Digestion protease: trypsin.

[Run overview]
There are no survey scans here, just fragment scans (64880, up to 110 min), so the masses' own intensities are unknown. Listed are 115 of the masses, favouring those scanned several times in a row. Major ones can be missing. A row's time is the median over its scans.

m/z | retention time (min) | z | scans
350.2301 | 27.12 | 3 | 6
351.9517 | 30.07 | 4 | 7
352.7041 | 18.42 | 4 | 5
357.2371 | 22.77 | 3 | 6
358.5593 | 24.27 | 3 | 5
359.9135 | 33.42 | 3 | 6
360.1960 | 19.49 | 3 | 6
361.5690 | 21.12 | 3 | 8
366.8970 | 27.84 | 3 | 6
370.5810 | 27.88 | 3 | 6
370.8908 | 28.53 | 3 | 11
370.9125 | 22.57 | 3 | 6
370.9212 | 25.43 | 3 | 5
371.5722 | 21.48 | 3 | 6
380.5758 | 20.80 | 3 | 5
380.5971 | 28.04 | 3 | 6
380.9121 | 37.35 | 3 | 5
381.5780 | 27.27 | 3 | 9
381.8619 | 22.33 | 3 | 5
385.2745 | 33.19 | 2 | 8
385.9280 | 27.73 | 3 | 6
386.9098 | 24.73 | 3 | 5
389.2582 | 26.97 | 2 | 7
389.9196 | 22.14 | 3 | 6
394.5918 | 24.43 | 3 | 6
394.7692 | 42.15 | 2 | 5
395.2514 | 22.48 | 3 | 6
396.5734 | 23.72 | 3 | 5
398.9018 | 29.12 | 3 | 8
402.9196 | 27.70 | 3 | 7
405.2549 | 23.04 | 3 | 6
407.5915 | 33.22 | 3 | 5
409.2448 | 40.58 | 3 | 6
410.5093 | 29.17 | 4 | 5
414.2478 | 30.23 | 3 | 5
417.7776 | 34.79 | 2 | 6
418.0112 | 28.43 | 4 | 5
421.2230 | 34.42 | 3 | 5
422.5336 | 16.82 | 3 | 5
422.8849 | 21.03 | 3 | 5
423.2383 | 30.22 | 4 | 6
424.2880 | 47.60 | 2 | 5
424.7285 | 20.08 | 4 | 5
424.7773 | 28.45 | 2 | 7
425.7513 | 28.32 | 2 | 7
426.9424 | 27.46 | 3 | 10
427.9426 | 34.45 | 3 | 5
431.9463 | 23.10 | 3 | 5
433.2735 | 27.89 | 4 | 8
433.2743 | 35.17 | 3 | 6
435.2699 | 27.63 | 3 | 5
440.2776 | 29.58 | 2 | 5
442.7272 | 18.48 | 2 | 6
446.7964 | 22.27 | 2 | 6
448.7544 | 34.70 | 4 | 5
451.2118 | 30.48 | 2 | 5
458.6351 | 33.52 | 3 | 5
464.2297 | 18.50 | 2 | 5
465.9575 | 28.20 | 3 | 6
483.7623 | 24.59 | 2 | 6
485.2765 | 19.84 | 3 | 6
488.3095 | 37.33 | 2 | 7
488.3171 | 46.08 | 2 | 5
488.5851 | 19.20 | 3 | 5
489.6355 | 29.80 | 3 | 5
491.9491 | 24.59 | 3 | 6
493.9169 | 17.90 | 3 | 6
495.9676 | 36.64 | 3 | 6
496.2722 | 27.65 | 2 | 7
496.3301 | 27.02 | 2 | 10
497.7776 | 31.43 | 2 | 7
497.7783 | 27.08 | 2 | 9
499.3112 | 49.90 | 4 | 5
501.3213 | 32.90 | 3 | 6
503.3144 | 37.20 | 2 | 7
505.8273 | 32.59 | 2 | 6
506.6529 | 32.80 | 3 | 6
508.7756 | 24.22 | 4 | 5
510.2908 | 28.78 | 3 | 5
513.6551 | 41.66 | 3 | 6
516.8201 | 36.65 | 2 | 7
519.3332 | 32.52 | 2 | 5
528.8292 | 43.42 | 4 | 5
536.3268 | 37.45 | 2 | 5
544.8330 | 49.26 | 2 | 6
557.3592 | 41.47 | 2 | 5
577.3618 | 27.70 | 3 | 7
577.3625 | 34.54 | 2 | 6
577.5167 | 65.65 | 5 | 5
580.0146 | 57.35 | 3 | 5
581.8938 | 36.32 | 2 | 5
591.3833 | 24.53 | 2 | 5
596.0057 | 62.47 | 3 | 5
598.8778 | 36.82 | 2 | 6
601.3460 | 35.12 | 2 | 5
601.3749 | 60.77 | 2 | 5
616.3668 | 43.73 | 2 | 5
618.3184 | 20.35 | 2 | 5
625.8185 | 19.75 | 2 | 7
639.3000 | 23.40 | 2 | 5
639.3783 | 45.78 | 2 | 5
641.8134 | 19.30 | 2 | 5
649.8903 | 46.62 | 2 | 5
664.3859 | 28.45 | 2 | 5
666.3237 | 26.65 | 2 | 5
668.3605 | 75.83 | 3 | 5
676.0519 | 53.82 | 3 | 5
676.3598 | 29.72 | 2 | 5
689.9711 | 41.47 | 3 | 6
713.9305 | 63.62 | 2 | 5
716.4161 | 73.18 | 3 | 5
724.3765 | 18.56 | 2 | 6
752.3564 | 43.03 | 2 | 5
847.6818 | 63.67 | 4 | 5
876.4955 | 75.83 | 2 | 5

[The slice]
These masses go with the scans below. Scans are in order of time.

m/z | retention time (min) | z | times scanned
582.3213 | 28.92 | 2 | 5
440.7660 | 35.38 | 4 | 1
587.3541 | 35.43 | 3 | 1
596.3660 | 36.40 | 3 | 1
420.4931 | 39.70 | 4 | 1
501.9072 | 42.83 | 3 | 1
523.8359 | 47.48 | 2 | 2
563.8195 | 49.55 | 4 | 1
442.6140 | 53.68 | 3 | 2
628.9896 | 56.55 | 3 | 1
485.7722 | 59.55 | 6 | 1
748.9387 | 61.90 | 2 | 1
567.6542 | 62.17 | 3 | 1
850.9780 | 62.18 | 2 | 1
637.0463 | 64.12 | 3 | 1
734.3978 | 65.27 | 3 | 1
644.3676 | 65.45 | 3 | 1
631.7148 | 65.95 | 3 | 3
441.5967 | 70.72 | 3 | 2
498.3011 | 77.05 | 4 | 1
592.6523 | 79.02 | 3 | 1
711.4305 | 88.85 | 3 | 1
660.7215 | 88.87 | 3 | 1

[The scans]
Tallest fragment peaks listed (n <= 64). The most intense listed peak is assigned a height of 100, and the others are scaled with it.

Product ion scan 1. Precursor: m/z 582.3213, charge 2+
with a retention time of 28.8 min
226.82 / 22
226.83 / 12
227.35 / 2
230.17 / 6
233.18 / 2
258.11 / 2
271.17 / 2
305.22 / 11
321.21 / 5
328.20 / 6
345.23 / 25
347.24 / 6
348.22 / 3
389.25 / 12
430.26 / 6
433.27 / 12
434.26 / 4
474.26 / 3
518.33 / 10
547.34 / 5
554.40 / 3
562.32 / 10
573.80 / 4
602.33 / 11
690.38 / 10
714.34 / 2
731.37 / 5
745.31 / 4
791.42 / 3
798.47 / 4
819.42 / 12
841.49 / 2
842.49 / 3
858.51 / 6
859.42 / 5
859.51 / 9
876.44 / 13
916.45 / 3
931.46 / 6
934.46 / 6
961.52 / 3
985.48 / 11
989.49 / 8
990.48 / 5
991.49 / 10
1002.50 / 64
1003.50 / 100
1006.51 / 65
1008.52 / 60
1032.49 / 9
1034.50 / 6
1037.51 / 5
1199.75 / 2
Assigned peaks: y3 +GLR (345.23) | y4 +E (474.26) | y5 +Q (602.33) | y6 +E (731.37) | b1 +[+304.2071]-Q (433.27) | b2 +E (562.32) | b3 +Q (690.38) | b4 +E (819.42) | b5 +G (876.44) | y2-NH3 (271.17) | y3-NH3 (328.20) | y6-NH3 (714.34) | b5-NH3 (859.42) | a4 (791.42) | parent-NH3++ (573.80) | whole tag (305.22)
Proposed sequence: [+304.2071]-QEQEGLR
Estimated confidence: 0.99
Lower-ranked matches: n/a

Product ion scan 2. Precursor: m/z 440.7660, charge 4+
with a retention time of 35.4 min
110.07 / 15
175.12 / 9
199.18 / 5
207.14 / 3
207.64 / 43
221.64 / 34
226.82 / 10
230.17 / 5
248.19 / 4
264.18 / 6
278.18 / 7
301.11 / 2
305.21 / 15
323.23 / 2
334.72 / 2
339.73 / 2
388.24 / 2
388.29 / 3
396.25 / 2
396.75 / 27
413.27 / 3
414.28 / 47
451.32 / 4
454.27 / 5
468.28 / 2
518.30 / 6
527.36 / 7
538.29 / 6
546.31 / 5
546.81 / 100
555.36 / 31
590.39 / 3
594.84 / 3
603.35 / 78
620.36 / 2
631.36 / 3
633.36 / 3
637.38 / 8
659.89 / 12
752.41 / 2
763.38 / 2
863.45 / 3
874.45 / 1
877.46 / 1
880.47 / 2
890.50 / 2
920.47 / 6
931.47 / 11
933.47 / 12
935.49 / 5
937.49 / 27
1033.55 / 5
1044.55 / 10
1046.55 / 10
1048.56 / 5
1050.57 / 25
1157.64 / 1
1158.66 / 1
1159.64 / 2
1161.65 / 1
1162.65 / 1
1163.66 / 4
Assigned peaks: y1 +R (175.12) | y3++ +AK[+304.2071] (339.73) | y3+++ (226.82) | y4++ +N (396.75) | y5++ +D (454.27) | y6++ +Q (518.30) | y7++ +G (546.81) | y8++ +I (603.35) | y9++ +I (659.89) | b1++ +[+304.2071]-H (221.64) | b2 +I (555.36) | b2++ (278.18) | b3++ +I (334.72) | y2-NH3 (590.39) | y4-NH3++ (388.24) | y5-NH3 (890.50) | y7-NH3++ (538.29) | y8-NH3++ (594.84) | a1 (414.28) | a2 (527.36) | internal GQD (301.11) | imm H (110.07) | whole tag (305.21)
Proposed sequence: [+304.2071]-HIIGQDNAK[+304.2071]R
Estimated confidence: 0.99
Lower-ranked matches: n/a

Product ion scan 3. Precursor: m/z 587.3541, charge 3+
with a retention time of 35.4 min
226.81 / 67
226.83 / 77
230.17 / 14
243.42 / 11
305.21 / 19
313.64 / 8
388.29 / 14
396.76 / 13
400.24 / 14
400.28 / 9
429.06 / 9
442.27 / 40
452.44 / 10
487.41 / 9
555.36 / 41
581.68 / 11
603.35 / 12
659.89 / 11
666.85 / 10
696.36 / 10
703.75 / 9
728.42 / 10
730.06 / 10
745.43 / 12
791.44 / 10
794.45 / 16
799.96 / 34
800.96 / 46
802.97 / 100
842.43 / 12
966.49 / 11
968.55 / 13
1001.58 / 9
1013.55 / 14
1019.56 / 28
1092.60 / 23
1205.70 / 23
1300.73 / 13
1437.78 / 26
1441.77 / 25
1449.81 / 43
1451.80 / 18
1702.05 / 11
Same neutral mass as scan 2, in a different charge state and at about the same time. Recurring here: that scan's b2, y4++, y8++ and y9++.
Assigned peaks: y4++ (396.76) | y7 +GQD (1092.60) | y8 +I (1205.70) | y8++ (603.35) | y9++ +I (659.89) | b1 +[+304.2071]-H (442.27) | b2 +I (555.36) | b6 (968.55) | parent-NH3+++ (581.68) | whole tag (305.21)
Proposed sequence: [+304.2071]-HIIGQDNAK[+304.2071]R
Estimated confidence: 0.90
Lower-ranked matches: n/a

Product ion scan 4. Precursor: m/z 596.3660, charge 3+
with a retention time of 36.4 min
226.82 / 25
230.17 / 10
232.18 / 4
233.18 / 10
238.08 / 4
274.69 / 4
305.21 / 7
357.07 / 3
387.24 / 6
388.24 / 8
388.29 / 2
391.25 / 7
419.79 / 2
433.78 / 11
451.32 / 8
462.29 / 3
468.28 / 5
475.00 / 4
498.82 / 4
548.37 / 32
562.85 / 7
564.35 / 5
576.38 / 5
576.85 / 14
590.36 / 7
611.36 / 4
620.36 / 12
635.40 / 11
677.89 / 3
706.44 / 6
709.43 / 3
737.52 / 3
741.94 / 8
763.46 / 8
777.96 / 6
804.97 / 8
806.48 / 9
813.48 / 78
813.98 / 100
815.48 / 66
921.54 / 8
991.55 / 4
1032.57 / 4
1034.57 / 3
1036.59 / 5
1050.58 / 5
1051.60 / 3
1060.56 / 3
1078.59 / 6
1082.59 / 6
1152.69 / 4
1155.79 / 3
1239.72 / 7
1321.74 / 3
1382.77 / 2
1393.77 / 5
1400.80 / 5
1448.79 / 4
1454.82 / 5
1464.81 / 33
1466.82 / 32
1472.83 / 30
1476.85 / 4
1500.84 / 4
Assigned peaks: y1 +K[+304.2071] (451.32) | y2 +P (548.37) | y2++ (274.69) | y3 +S (635.40) | y4 +A (706.44) | y5 +G (763.46) | y7 +GT (921.54) | y8 +E (1050.58) | b1 +[+304.2071]-K[+304.2071] (737.52) | b2++ +E (433.78) | b3++ +G (462.29) | b6 +TGA (1152.69) | b6++ (576.85) | b7 +S (1239.72) | b7++ (620.36) | y8-H2O (1032.57) | b7-H2O++ (611.36) | parent-H2O+++ (590.36) | whole tag (305.21)
Proposed sequence: [+304.2071]-K[+304.2071]EGTGASPK[+304.2071]
Estimated confidence: 0.99
Lower-ranked matches: n/a

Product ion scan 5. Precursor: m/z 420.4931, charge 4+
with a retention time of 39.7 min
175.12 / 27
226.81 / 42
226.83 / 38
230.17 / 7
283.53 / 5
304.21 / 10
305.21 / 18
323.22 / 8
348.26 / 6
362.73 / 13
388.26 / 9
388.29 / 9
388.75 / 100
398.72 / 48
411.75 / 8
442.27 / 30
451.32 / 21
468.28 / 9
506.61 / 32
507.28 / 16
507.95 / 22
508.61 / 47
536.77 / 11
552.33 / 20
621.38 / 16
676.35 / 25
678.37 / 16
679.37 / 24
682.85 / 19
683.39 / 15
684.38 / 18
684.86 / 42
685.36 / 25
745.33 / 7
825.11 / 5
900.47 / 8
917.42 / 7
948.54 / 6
Assigned peaks: y1 +R (175.12) | y2++ +K[+304.2071] (304.21) | y4++ +FE (442.27) | b1 +[+304.2071]-Y (468.28) | b4++ +RGD (398.72) | b6++ +FE (536.77) | whole tag (305.21)
Proposed sequence: [+304.2071]-YRGDFEK[+304.2071]R
Estimated confidence: 0.95
Lower-ranked matches: n/a

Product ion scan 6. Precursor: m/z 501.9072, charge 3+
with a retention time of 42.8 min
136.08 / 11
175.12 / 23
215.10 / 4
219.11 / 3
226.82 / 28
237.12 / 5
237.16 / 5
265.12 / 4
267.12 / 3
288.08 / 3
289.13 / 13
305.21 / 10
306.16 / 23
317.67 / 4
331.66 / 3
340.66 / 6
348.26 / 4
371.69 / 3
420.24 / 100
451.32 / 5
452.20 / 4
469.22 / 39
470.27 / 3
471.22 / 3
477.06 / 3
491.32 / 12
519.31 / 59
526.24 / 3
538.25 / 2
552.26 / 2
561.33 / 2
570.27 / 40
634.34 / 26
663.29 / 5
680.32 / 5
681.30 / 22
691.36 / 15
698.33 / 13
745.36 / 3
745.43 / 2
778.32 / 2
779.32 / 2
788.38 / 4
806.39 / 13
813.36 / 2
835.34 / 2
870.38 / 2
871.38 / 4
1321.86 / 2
Assigned peaks: y1 +R (175.12) | y2 +M (306.16) | y3 +Y (469.22) | y4 +T (570.27) | y5 +Q (698.33) | y6 +D (813.36) | y7 +G (870.38) | b1 +[+304.2071]-D (420.24) | b2 +V (519.31) | b3 +D (634.34) | b4 +G (691.36) | b5 +D (806.39) | y2-NH3 (289.13) | y3-NH3 (452.20) | y4-H2O (552.26) | y5-H2O (680.32) | y5-NH3 (681.30) | y5-H2O++ (340.66) | b5-H2O (788.38) | a2 (491.32) | internal VD (215.10) | internal TY-CO (237.12) | internal TY (265.12) | internal DGD (288.08) | imm Y (136.08) | whole tag (305.21)
Proposed sequence: [+304.2071]-DVDGDQTYMR
Estimated confidence: 0.99
Lower-ranked matches: n/a

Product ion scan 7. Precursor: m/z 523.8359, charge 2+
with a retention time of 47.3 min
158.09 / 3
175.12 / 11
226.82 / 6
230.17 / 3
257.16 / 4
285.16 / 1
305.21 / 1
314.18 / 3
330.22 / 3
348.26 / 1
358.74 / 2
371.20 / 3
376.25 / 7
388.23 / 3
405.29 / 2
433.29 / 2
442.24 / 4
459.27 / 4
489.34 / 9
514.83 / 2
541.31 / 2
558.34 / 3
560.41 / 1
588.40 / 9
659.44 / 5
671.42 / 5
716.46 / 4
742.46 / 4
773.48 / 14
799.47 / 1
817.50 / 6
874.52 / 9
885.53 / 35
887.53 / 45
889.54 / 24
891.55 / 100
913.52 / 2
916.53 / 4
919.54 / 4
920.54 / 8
Assigned peaks: y1 +R (175.12) | y4 +GGV (388.23) | y5 +A (459.27) | y6 +V (558.34) | y7 +L (671.42) | b1 +[+304.2071]-A (376.25) | b2 +L (489.34) | b3 +V (588.40) | b4 +A (659.44) | b5 +G (716.46) | b6 +G (773.48) | y1-NH3 (158.09) | y2-NH3 (257.16) | y3-NH3 (314.18) | y4-NH3 (371.20) | y5-NH3 (442.24) | y6-NH3 (541.31) | a1 (348.26) | a3 (560.41) | parent-H2O++ (514.83) | internal VAGG (285.16) | whole tag (305.21)
Proposed sequence: [+304.2071]-ALVAGGVR
Estimated confidence: 0.99
Lower-ranked matches: n/a

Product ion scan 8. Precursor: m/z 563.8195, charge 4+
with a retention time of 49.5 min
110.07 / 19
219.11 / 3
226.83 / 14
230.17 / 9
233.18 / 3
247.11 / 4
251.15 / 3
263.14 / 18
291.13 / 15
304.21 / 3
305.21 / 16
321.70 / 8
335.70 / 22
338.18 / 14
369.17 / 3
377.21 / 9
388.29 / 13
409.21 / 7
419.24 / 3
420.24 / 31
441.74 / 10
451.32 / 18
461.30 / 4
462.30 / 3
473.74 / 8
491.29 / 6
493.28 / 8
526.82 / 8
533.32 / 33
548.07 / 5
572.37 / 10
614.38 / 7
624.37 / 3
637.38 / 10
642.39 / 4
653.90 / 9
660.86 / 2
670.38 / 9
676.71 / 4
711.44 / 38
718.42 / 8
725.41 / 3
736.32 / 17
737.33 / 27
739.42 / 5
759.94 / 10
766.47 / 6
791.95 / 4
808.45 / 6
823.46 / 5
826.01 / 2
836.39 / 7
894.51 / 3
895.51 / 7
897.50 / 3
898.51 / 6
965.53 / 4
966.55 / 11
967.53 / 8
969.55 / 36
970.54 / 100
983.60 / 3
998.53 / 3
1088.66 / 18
Assigned peaks: y1 +K[+304.2071] (451.32) | y2 +Y (614.38) | y3 +P (711.44) | y4++ +K[+304.2071] (572.37) | y5++ +Y (653.90) | y6++ +E (718.42) | y7++ +M[+15.9949] (791.95) | b1 +[+304.2071]-D (420.24) | b2 +L (533.32) | b3 +H (670.38) | b3++ (335.70) | b4++ +M[+15.9949] (409.21) | b5++ +E (473.74) | y7-CH4SO++ (759.94) | a3 (642.39) | internal EYK[+304.2071] (725.41) | imm H (110.07) | whole tag (305.21)
Proposed sequence: [+304.2071]-DLHM[+15.9949]EYK[+304.2071]PYK[+304.2071]
Estimated confidence: 0.99
Lower-ranked matches: n/a

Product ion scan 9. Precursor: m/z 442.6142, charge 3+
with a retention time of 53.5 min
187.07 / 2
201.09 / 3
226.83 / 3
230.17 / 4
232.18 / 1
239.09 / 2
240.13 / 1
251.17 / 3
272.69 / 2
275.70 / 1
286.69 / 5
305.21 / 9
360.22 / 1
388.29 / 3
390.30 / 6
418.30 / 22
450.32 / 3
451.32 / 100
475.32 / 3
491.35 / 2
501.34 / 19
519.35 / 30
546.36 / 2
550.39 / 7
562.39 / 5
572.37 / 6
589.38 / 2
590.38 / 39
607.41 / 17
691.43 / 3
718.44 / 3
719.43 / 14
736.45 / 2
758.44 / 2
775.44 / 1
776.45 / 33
Assigned peaks: y1 +K[+304.2071] (451.32) | y2 +V (550.39) | y2++ (275.70) | y3 +G (607.41) | y4 +E (736.45) | b1 +[+304.2071]-L (418.30) | b2 +T (519.35) | b3 +A (590.38) | b4 +E (719.43) | b5 +G (776.45) | y4-H2O (718.44) | y4-NH3++ (360.22) | b2-H2O (501.34) | b3-H2O (572.37) | b5-H2O (758.44) | a1 (390.30) | a2 (491.35) | a3 (562.39) | a4 (691.43) | internal EG (187.07) | internal AE (201.09) | whole tag (305.21)
Proposed sequence: [+304.2071]-LTAEGVK[+304.2071]
Estimated confidence: 0.99
Lower-ranked matches: n/a

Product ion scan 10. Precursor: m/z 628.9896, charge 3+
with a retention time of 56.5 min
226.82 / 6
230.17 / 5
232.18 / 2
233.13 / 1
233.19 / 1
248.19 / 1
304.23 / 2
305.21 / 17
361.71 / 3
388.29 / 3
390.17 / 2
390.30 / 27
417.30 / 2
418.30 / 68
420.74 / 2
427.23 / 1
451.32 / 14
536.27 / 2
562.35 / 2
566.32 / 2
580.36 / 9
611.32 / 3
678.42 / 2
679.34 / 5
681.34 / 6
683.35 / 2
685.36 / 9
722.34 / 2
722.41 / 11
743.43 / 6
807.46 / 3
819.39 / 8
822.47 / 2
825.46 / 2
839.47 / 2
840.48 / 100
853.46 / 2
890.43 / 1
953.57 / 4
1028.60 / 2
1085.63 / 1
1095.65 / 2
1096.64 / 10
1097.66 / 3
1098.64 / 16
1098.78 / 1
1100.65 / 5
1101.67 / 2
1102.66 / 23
Assigned peaks: y8 (722.34) | y9 +P (819.39) | y10 +A (890.43) | b3 +[+304.2071]-GGF (566.32) | b5 +VG (722.41) | b6 +M (853.46) | a6 (825.46) | whole tag (305.21)
Proposed sequence: [+304.2071]-GGFVGMAAAPSGASTGSR
Estimated confidence: 0.90
Lower-ranked matches: n/a

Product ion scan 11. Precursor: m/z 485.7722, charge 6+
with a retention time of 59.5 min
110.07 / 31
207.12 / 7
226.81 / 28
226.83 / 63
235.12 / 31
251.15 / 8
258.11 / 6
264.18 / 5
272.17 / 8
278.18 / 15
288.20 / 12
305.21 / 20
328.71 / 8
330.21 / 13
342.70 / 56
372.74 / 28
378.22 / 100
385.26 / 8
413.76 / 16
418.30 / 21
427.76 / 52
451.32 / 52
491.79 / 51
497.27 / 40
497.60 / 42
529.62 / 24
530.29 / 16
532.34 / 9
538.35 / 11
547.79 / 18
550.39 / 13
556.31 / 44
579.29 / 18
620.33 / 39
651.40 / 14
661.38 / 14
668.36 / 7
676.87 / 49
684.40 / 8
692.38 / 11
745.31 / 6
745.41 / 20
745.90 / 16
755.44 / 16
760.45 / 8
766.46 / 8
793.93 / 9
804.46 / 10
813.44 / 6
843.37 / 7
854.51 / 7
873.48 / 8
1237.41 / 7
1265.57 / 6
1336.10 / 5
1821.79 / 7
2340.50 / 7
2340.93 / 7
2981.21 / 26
Assigned peaks: y3++ +HK[+304.2071]R (372.74) | y7++ (620.33) | y8++ +L (676.87) | y9+++ +H (497.27) | y10++ +P (793.93) | y10+++ (529.62) | b1 +[+304.2071]-L (418.30) | b2++ +H (278.18) | b3 +E (684.40) | b3++ (342.70) | b4 +A (755.44) | b4++ (378.22) | b5 +V (854.51) | b5++ (427.76) | b6++ +Q (491.79) | b7++ +E (556.31) | y8-NH3++ (668.36) | b7-NH3++ (547.79) | internal PH-CO (207.12) | internal PH (235.12) | internal HL (251.15) | internal QE (258.11) | imm H (110.07) | whole tag (305.21) | y9+++ iso1 (497.60)
Proposed sequence: [+304.2071]-LHEAVQEIVPHLNEHDHK[+304.2071]R
Estimated confidence: 0.99
Lower-ranked matches: n/a

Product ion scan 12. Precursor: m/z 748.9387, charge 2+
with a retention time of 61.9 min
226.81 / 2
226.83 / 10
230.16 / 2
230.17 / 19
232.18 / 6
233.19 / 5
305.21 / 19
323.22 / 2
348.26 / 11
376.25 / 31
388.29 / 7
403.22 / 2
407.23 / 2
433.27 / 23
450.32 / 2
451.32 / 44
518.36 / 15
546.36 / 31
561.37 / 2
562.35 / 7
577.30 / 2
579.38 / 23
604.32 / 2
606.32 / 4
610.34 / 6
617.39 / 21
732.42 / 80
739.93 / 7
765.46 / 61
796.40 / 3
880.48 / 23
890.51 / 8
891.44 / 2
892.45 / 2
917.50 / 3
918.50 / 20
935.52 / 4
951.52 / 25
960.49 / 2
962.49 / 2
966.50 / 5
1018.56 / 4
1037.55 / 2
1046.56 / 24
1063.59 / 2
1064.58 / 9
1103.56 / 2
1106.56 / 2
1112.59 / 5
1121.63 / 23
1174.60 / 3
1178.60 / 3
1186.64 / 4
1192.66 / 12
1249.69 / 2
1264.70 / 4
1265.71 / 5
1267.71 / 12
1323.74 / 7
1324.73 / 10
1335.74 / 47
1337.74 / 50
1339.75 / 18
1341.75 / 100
Assigned peaks: y1 +K[+304.2071] (451.32) | y2 +Q (579.38) | y3 +W (765.46) | y4 +D (880.48) | y5 +A (951.52) | y7 +GI (1121.63) | b1 +[+304.2071]-A (376.25) | b2 +G (433.27) | b3 +I (546.36) | b4 +A (617.39) | b5 +D (732.42) | b6 +W (918.50) | b7 +Q (1046.56) | y2-H2O (561.37) | y2-NH3 (562.35) | a1 (348.26) | a3 (518.36) | a6 (890.51) | a7 (1018.56) | parent-H2O++ (739.93) | whole tag (305.21)
Proposed sequence: [+304.2071]-AGIADWQK[+304.2071]
Estimated confidence: 0.99
Lower-ranked matches: n/a

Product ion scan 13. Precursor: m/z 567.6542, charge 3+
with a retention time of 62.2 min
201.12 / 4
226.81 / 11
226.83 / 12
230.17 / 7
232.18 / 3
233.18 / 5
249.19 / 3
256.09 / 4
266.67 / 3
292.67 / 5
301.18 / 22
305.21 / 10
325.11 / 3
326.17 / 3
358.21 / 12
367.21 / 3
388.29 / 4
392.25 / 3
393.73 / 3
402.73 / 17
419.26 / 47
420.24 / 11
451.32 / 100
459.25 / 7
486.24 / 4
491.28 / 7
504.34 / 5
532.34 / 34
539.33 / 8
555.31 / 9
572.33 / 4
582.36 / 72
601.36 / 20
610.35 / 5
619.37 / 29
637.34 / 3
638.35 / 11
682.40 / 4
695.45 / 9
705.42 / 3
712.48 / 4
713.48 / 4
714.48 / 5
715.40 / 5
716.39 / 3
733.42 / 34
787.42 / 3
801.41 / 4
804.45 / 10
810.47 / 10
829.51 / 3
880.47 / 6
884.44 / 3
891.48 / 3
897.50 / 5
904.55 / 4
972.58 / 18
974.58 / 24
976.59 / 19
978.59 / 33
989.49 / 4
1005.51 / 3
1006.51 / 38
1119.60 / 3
Assigned peaks: y1 +K[+304.2071] (451.32) | y2 +M (582.36) | y3 +L (695.45) | y4 +D (810.47) | y5 +S (897.50) | b1 +[+304.2071]-N (419.26) | b2 +L (532.34) | b3 +S (619.37) | b4 +N (733.42) | b5 +A (804.45) | b6 +S (891.48) | b7 +D (1006.51) | b8 +L (1119.60) | y5-NH3 (880.47) | b3-H2O (601.36) | b4-H2O (715.40) | b4-NH3 (716.39) | b5-NH3 (787.42) | b7-NH3 (989.49) | a2 (504.34) | a4 (705.42) | internal LS (201.12) | whole tag (305.21)
Proposed sequence: [+304.2071]-NLSNASDLMK[+304.2071]
Estimated confidence: 0.99
Lower-ranked matches: n/a
Further peaks fit a co-eluting peptide: [+304.2071]-EGFYNNTIFHR/3 at m/z 567.96, with y3 (459.25) | b2 (491.28) | y4 (572.33) | b3 (638.35) | b4 (801.41)

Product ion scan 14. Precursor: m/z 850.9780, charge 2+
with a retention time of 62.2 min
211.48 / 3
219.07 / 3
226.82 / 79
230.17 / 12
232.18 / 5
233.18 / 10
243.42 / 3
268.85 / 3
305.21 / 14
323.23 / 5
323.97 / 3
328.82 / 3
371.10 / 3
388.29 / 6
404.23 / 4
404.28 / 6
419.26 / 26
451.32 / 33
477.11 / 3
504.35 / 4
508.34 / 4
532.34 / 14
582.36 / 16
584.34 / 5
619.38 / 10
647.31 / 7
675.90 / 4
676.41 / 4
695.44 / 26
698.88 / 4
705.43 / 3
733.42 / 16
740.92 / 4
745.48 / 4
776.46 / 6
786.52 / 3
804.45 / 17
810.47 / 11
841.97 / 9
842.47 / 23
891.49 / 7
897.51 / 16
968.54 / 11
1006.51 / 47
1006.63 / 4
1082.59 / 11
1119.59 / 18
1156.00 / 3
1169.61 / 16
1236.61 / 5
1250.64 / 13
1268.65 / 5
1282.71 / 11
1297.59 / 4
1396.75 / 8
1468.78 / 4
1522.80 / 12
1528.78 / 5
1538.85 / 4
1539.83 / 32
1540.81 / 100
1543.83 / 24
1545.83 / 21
Same neutral mass as scan 13, at another charge and at about the same time. Shared peaks include that scan's b6, b7, b8, y1, y2, y3, y4 and y5.
Assigned peaks: y1 +K[+304.2071] (451.32) | y2 +M (582.36) | y3 +L (695.44) | y4 +D (810.47) | y5 +S (897.51) | y6 +A (968.54) | y7 +N (1082.59) | y8 +S (1169.61) | y9 +L (1282.71) | b1 +[+304.2071]-N (419.26) | b2 +L (532.34) | b3 +S (619.38) | b4 +N (733.42) | b5 +A (804.45) | b6 +S (891.49) | b7 +D (1006.51) | b8 +L (1119.59) | b9 +M (1250.64) | a2 (504.35) | a4 (705.43) | a5 (776.46) | parent-H2O++ (841.97) | parent-NH3++ (842.47) | whole tag (305.21)
Proposed sequence: [+304.2071]-NLSNASDLMK[+304.2071]
Estimated confidence: 0.99
Lower-ranked matches: n/a

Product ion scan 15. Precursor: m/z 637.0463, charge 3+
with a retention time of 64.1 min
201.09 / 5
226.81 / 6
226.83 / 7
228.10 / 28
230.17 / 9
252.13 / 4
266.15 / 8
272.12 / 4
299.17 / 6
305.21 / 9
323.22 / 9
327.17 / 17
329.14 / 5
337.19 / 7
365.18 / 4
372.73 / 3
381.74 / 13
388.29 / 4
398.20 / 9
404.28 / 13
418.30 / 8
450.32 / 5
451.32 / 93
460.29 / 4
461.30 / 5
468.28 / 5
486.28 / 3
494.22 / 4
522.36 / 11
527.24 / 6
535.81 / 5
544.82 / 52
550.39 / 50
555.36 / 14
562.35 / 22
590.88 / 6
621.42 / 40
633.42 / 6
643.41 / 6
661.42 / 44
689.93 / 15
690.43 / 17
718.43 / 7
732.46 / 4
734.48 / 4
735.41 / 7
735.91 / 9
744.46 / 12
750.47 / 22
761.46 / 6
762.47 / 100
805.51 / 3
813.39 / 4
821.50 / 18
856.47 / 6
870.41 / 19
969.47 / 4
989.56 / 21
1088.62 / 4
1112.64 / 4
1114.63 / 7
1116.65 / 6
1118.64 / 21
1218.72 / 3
Assigned peaks: y1 +K[+304.2071] (451.32) | y2 +V (550.39) | y3 +A (621.42) | y4 +E (750.47) | y5 +A (821.50) | b1 +[+304.2071]-V (404.28) | b2 +G (461.30) | b3 +T (562.35) | b4 +V (661.42) | b5 +T (762.47) | b7 +P[+15.9949]N (989.56) | b8 +V (1088.62) | y4-H2O (732.46) | b4-H2O (643.41) | b5-H2O (744.46) | a4 (633.42) | a5 (734.48) | internal AE (201.09) | internal P[+15.9949]N (228.10) | internal AEA (272.12) | internal P[+15.9949]NV (327.17) | internal TP[+15.9949]N (329.14) | internal P[+15.9949]NVA (398.20) | internal P[+15.9949]NVAE (527.24) | whole tag (305.21)
Proposed sequence: [+304.2071]-VGTVTP[+15.9949]NVAEAVK[+304.2071]
Estimated confidence: 0.75
Lower-ranked matches: n/a

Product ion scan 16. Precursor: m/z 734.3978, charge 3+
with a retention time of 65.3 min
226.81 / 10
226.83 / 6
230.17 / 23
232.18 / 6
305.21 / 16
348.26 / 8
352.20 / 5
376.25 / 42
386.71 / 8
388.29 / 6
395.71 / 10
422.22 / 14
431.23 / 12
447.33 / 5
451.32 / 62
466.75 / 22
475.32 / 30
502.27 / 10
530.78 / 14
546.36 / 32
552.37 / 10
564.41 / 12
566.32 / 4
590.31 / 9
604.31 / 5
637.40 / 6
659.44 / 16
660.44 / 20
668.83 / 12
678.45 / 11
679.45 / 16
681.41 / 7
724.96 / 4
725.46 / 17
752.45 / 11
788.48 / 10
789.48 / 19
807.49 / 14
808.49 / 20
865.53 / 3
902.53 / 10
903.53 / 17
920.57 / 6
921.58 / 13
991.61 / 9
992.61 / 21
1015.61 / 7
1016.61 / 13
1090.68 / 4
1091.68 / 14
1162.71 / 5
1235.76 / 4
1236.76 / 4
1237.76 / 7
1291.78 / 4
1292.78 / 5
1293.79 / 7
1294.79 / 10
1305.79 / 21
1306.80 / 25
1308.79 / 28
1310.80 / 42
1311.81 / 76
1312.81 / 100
Assigned peaks: y1 +K[+304.2071] (451.32) | y2 +T (552.37) | y3 +E (681.41) | y4 +A (752.45) | y5 +I (865.53) | b3 +[+304.2071]-FGG (566.32) | b4++ +H (352.20) | b5++ +S (395.71) | b6++ +A (431.23) | b7++ +A (466.75) | b8++ +A (502.27) | b9++ +G (530.78) | b10++ +F (604.31) | b11++ +E (668.83) | b5-H2O++ (386.71) | b6-H2O++ (422.22) | whole tag (305.21)
Proposed sequence: [+304.2071]-FGGHSAAAGFEIAETK[+304.2071]
Estimated confidence: 0.99
Lower-ranked matches: n/a
Further peaks fit a co-eluting peptide: [+304.2071]-AVAIENLK[+304.2071]/2 at m/z 733.46, with b2 (475.32) | b3 (546.36) | y2 (564.41) | b4 (659.44) | y3 (678.45) | b5 (788.48) | y4 (807.49) | b6 (902.53) | y5 (920.57) | y6 (991.61) | b7 (1015.61) | y7 (1090.68)

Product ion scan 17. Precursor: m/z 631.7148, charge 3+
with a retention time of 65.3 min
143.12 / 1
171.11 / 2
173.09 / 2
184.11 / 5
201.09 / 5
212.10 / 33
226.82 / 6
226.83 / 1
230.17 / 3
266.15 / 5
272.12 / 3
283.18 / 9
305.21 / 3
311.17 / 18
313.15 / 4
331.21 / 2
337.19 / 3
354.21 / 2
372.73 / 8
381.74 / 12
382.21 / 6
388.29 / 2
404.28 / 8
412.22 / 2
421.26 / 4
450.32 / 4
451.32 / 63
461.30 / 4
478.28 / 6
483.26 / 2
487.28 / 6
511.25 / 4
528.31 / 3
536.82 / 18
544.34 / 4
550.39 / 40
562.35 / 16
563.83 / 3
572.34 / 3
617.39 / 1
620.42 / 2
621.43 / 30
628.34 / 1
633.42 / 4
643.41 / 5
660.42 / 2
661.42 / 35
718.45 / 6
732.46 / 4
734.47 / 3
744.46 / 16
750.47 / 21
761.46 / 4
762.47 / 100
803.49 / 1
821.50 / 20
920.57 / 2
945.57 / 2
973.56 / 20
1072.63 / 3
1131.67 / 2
Assigned peaks: y1 +K[+304.2071] (451.32) | y2 +V (550.39) | y3 +A (621.43) | y4 +E (750.47) | y5 +A (821.50) | y6 +V (920.57) | y8 +PN (1131.67) | y11+++ +TVT (478.28) | b1 +[+304.2071]-V (404.28) | b2 +G (461.30) | b3 +T (562.35) | b4 +V (661.42) | b5 +T (762.47) | b7 +PN (973.56) | b8 +V (1072.63) | y4-H2O (732.46) | y5-H2O (803.49) | b3-H2O (544.34) | b4-H2O (643.41) | b5-H2O (744.46) | a4 (633.42) | a5 (734.47) | a7 (945.57) | internal VA-CO (143.12) | internal VA (171.11) | internal AE-CO (173.09) | internal PN-CO (184.11) | internal AE (201.09) | internal PN (212.10) | internal AEA (272.12) | internal PNV (311.17) | internal TPN (313.15) | internal PNVA (382.21) | internal VTPN (412.22) | internal PNVAE (511.25) | whole tag (305.21)
Proposed sequence: [+304.2071]-VGTVTPNVAEAVK[+304.2071]
Estimated confidence: 0.99
Lower-ranked matches: n/a

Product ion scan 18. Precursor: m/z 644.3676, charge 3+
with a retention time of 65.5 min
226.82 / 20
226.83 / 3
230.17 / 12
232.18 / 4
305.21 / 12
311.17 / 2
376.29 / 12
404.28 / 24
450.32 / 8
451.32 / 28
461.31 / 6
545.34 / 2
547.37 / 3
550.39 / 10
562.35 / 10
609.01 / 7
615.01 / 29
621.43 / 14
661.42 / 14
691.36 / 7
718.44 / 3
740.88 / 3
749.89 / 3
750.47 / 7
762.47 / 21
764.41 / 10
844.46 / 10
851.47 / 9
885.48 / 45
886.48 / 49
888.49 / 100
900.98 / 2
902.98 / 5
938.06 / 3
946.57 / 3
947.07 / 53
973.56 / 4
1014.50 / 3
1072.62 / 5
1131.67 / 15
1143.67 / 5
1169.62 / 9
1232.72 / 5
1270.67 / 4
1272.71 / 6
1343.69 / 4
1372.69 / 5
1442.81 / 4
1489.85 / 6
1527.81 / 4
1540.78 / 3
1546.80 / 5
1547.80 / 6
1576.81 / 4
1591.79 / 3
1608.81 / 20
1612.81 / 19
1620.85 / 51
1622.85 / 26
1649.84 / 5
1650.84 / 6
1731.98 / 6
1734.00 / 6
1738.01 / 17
Relative to scan 17, this peptide measures about 37.96 Da heavier. Recurring here: that scan's b3, b4, b5, b7, b8, y1, y2 and y3. Shifted by that mass: scan 17's y8 to 1169.62.
Assigned peaks: y1 +K[+304.2071] (451.32) | y2 +V (550.39) | y3 +A (621.43) | y8 (1169.62) | y9 +T (1270.67) | y12 +GTV (1527.81) | y12++ (764.41) | b1 +[+304.2071]-V (404.28) | b2 +G (461.31) | b3 +T (562.35) | b4 +V (661.42) | b5 +T (762.47) | b7 +PN (973.56) | b8 +V (1072.62) | b9 +A (1143.67) | a1 (376.29) | internal PNV (311.17) | whole tag (305.21)
Proposed sequence: [+304.2071]-VGTVTPNVAEAVK[+304.2071], carrying a potassium ion in place of a proton (+37.956 Da) at an undetermined site
Estimated confidence: 0.90
Lower-ranked matches: n/a

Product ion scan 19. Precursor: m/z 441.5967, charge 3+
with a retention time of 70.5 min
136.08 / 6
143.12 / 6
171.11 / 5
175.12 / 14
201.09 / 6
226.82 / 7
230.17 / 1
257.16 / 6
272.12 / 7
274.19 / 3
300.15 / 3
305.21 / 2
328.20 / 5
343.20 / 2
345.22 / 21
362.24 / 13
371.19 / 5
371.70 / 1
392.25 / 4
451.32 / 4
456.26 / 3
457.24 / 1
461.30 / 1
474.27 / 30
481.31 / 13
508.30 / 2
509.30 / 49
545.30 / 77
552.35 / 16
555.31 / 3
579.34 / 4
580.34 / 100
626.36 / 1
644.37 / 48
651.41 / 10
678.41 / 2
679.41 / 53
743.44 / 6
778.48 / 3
Assigned peaks: y1 +R (175.12) | y2 +V (274.19) | y3 +A (345.22) | y4 +E (474.27) | y5 +A (545.30) | y6 +V (644.37) | y7 +V (743.44) | b1 +[+304.2071]-G (362.24) | b2 +F (509.30) | b3 +A (580.34) | b4 +V (679.41) | b5 +V (778.48) | y2-NH3 (257.16) | y3-NH3 (328.20) | y4-H2O (456.26) | y4-NH3 (457.24) | y6-H2O (626.36) | a2 (481.31) | a3 (552.35) | a4 (651.41) | internal AV-CO (143.12) | internal AV (171.11) | internal AE (201.09) | internal AEA (272.12) | internal VAE (300.15) | internal VAEA (371.19) | whole tag (305.21)
Proposed sequence: [+304.2071]-GFAVVAEAVR
Estimated confidence: 0.99
Lower-ranked matches: n/a

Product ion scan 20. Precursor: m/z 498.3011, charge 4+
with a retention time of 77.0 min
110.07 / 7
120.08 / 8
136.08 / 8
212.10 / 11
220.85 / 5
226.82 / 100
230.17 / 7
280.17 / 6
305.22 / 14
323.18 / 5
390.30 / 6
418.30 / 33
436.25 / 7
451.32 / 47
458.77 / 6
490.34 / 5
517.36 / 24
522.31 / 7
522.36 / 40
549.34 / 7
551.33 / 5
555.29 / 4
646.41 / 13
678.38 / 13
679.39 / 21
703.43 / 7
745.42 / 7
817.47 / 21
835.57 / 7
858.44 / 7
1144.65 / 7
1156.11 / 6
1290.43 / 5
Assigned peaks: y1 +K[+304.2071] (451.32) | y2 +A (522.36) | b1 +[+304.2071]-L (418.30) | b2 +V (517.36) | b3 +E (646.41) | b4 +G (703.43) | b5 +N (817.47) | b8 +VLD (1144.65) | a1 (390.30) | internal PN (212.10) | whole tag (305.22)
Proposed sequence: [+304.2071]-LVEGNVLDPNLAK[+304.2071]
Estimated confidence: 0.99
Lower-ranked matches: n/a

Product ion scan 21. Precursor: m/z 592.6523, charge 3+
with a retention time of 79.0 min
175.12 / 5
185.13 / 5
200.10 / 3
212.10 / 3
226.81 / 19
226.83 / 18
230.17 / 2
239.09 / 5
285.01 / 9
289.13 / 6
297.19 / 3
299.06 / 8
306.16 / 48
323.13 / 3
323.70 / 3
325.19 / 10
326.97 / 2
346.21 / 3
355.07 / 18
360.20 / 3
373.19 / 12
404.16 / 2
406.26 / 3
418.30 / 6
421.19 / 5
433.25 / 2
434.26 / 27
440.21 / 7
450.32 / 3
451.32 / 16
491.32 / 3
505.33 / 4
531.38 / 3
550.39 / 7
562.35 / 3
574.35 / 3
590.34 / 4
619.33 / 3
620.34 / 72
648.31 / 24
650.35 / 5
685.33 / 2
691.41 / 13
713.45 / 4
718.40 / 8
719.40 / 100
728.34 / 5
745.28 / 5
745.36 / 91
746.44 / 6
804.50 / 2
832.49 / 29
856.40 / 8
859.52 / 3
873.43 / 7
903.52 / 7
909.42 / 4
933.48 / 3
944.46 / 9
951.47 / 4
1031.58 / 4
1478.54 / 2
Assigned peaks: y1 +R (175.12) | y2 +M (306.16) | y3 +D (421.19) | y6 +GGL (648.31) | y7 +P (745.36) | y7++ (373.19) | y8 +Q (873.43) | y9 +A (944.46) | b1 +[+304.2071]-E (434.26) | b2 +W (620.34) | b3 +V (719.40) | b4 +L (832.49) | b5 +A (903.52) | b6 +Q (1031.58) | y2-NH3 (289.13) | y3-NH3 (404.16) | y7-NH3 (728.34) | y8-NH3 (856.40) | a1 (406.26) | a3 (691.41) | internal LA (185.13) | internal AQ (200.10) | internal PGG (212.10) | internal PGGL (325.19) | internal PGGLD (440.21)
Proposed sequence: [+304.2071]-EWVLAQPGGLDMR
Estimated confidence: 0.99
Lower-ranked matches: n/a

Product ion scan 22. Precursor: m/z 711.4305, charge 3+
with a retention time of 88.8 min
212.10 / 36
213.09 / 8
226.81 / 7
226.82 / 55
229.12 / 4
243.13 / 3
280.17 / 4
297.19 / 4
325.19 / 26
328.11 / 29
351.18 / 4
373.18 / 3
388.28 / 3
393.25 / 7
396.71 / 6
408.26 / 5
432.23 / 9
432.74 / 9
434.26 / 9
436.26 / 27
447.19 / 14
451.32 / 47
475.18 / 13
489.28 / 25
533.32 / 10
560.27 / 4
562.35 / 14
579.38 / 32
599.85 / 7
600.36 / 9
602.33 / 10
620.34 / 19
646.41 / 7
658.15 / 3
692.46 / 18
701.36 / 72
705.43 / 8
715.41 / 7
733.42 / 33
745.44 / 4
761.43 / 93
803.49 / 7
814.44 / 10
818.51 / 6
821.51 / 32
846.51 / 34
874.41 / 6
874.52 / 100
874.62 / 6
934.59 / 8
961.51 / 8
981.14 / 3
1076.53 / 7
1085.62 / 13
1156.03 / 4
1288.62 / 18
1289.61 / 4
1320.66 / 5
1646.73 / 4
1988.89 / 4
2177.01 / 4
Assigned peaks: y1 +K[+304.2071] (451.32) | y2 +Q (579.38) | y3 +L (692.46) | y4 +E (821.51) | y5 +I (934.59) | b1 +[+304.2071]-Q[+0.9840] (434.26) | b2 +V (533.32) | b3 +I (646.41) | b4 +D (761.43) | b5 +I (874.52) | b7 +PN (1085.62) | y2-NH3 (562.35) | y4-H2O (803.49) | parent-H2O+++ (705.43) | internal PN (212.10) | internal ID (229.12) | internal IE (243.13) | internal IPN (325.19)
Proposed sequence: [+304.2071]-Q[+0.9840]VIDIPNLIELQK[+304.2071]
Estimated confidence: 0.99
Lower-ranked matches: n/a

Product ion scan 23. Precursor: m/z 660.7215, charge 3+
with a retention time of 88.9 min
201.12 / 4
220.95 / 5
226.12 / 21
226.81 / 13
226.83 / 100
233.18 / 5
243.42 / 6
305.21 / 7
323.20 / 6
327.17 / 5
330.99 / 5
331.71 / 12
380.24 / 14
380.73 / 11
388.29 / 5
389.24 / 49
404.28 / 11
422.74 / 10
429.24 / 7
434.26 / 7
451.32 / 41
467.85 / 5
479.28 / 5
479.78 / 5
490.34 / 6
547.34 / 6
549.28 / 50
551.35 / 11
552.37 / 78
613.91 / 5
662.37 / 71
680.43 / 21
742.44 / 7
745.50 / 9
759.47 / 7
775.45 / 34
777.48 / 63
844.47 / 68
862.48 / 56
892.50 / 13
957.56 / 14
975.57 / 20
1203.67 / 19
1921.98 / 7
Assigned peaks: y1 +K[+304.2071] (451.32) | y2 +T (552.37) | y3 +Q (680.43) | y4 +P (777.48) | y4++ (389.24) | y5 +D (892.50) | b1 +[+304.2071]-E (434.26) | b2 +D (549.28) | b3 +I (662.37) | b4 +L (775.45) | b5 +S (862.48) | b6 +L (975.57) | b8 +LD (1203.67) | y3-H2O++ (331.71) | y4-H2O (759.47) | y4-H2O++ (380.24) | y4-NH3++ (380.73) | b5-H2O (844.47) | b6-H2O (957.56) | internal LS (201.12) | internal PQ (226.12) | internal PQT (327.17) | internal DILS (429.24) | whole tag (305.21)
Proposed sequence: [+304.2071]-EDILSLLDPQTK[+304.2071]
Estimated confidence: 0.99
Lower-ranked matches: n/a

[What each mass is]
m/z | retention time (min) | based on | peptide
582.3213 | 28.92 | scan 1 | [+304.2071]-QEQEGLR
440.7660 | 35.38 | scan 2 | [+304.2071]-HIIGQDNAK[+304.2071]R
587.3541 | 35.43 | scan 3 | [+304.2071]-HIIGQDNAK[+304.2071]R
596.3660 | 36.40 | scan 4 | [+304.2071]-K[+304.2071]EGTGASPK[+304.2071]
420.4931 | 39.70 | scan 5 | [+304.2071]-YRGDFEK[+304.2071]R
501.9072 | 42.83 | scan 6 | [+304.2071]-DVDGDQTYMR
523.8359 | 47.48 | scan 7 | [+304.2071]-ALVAGGVR
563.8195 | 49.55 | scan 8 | [+304.2071]-DLHM[+15.9949]EYK[+304.2071]PYK[+304.2071]
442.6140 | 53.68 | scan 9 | [+304.2071]-LTAEGVK[+304.2071]
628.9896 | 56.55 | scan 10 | [+304.2071]-GGFVGMAAAPSGASTGSR
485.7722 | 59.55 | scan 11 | [+304.2071]-LHEAVQEIVPHLNEHDHK[+304.2071]R
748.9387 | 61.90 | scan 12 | [+304.2071]-AGIADWQK[+304.2071]
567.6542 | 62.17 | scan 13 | [+304.2071]-NLSNASDLMK[+304.2071]
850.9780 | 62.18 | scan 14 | [+304.2071]-NLSNASDLMK[+304.2071]
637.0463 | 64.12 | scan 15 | [+304.2071]-VGTVTP[+15.9949]NVAEAVK[+304.2071] (uncertain)
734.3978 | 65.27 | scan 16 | [+304.2071]-FGGHSAAAGFEIAETK[+304.2071]
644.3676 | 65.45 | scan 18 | [+304.2071]-VGTVTPNVAEAVK[+304.2071], carrying a potassium ion in place of a proton (+37.956 Da) at an undetermined site
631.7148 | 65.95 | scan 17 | [+304.2071]-VGTVTPNVAEAVK[+304.2071]
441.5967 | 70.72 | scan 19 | [+304.2071]-GFAVVAEAVR
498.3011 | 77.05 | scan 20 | [+304.2071]-LVEGNVLDPNLAK[+304.2071]
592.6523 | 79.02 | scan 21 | [+304.2071]-EWVLAQPGGLDMR
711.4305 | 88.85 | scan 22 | [+304.2071]-Q[+0.9840]VIDIPNLIELQK[+304.2071]
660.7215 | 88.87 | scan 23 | [+304.2071]-EDILSLLDPQTK[+304.2071]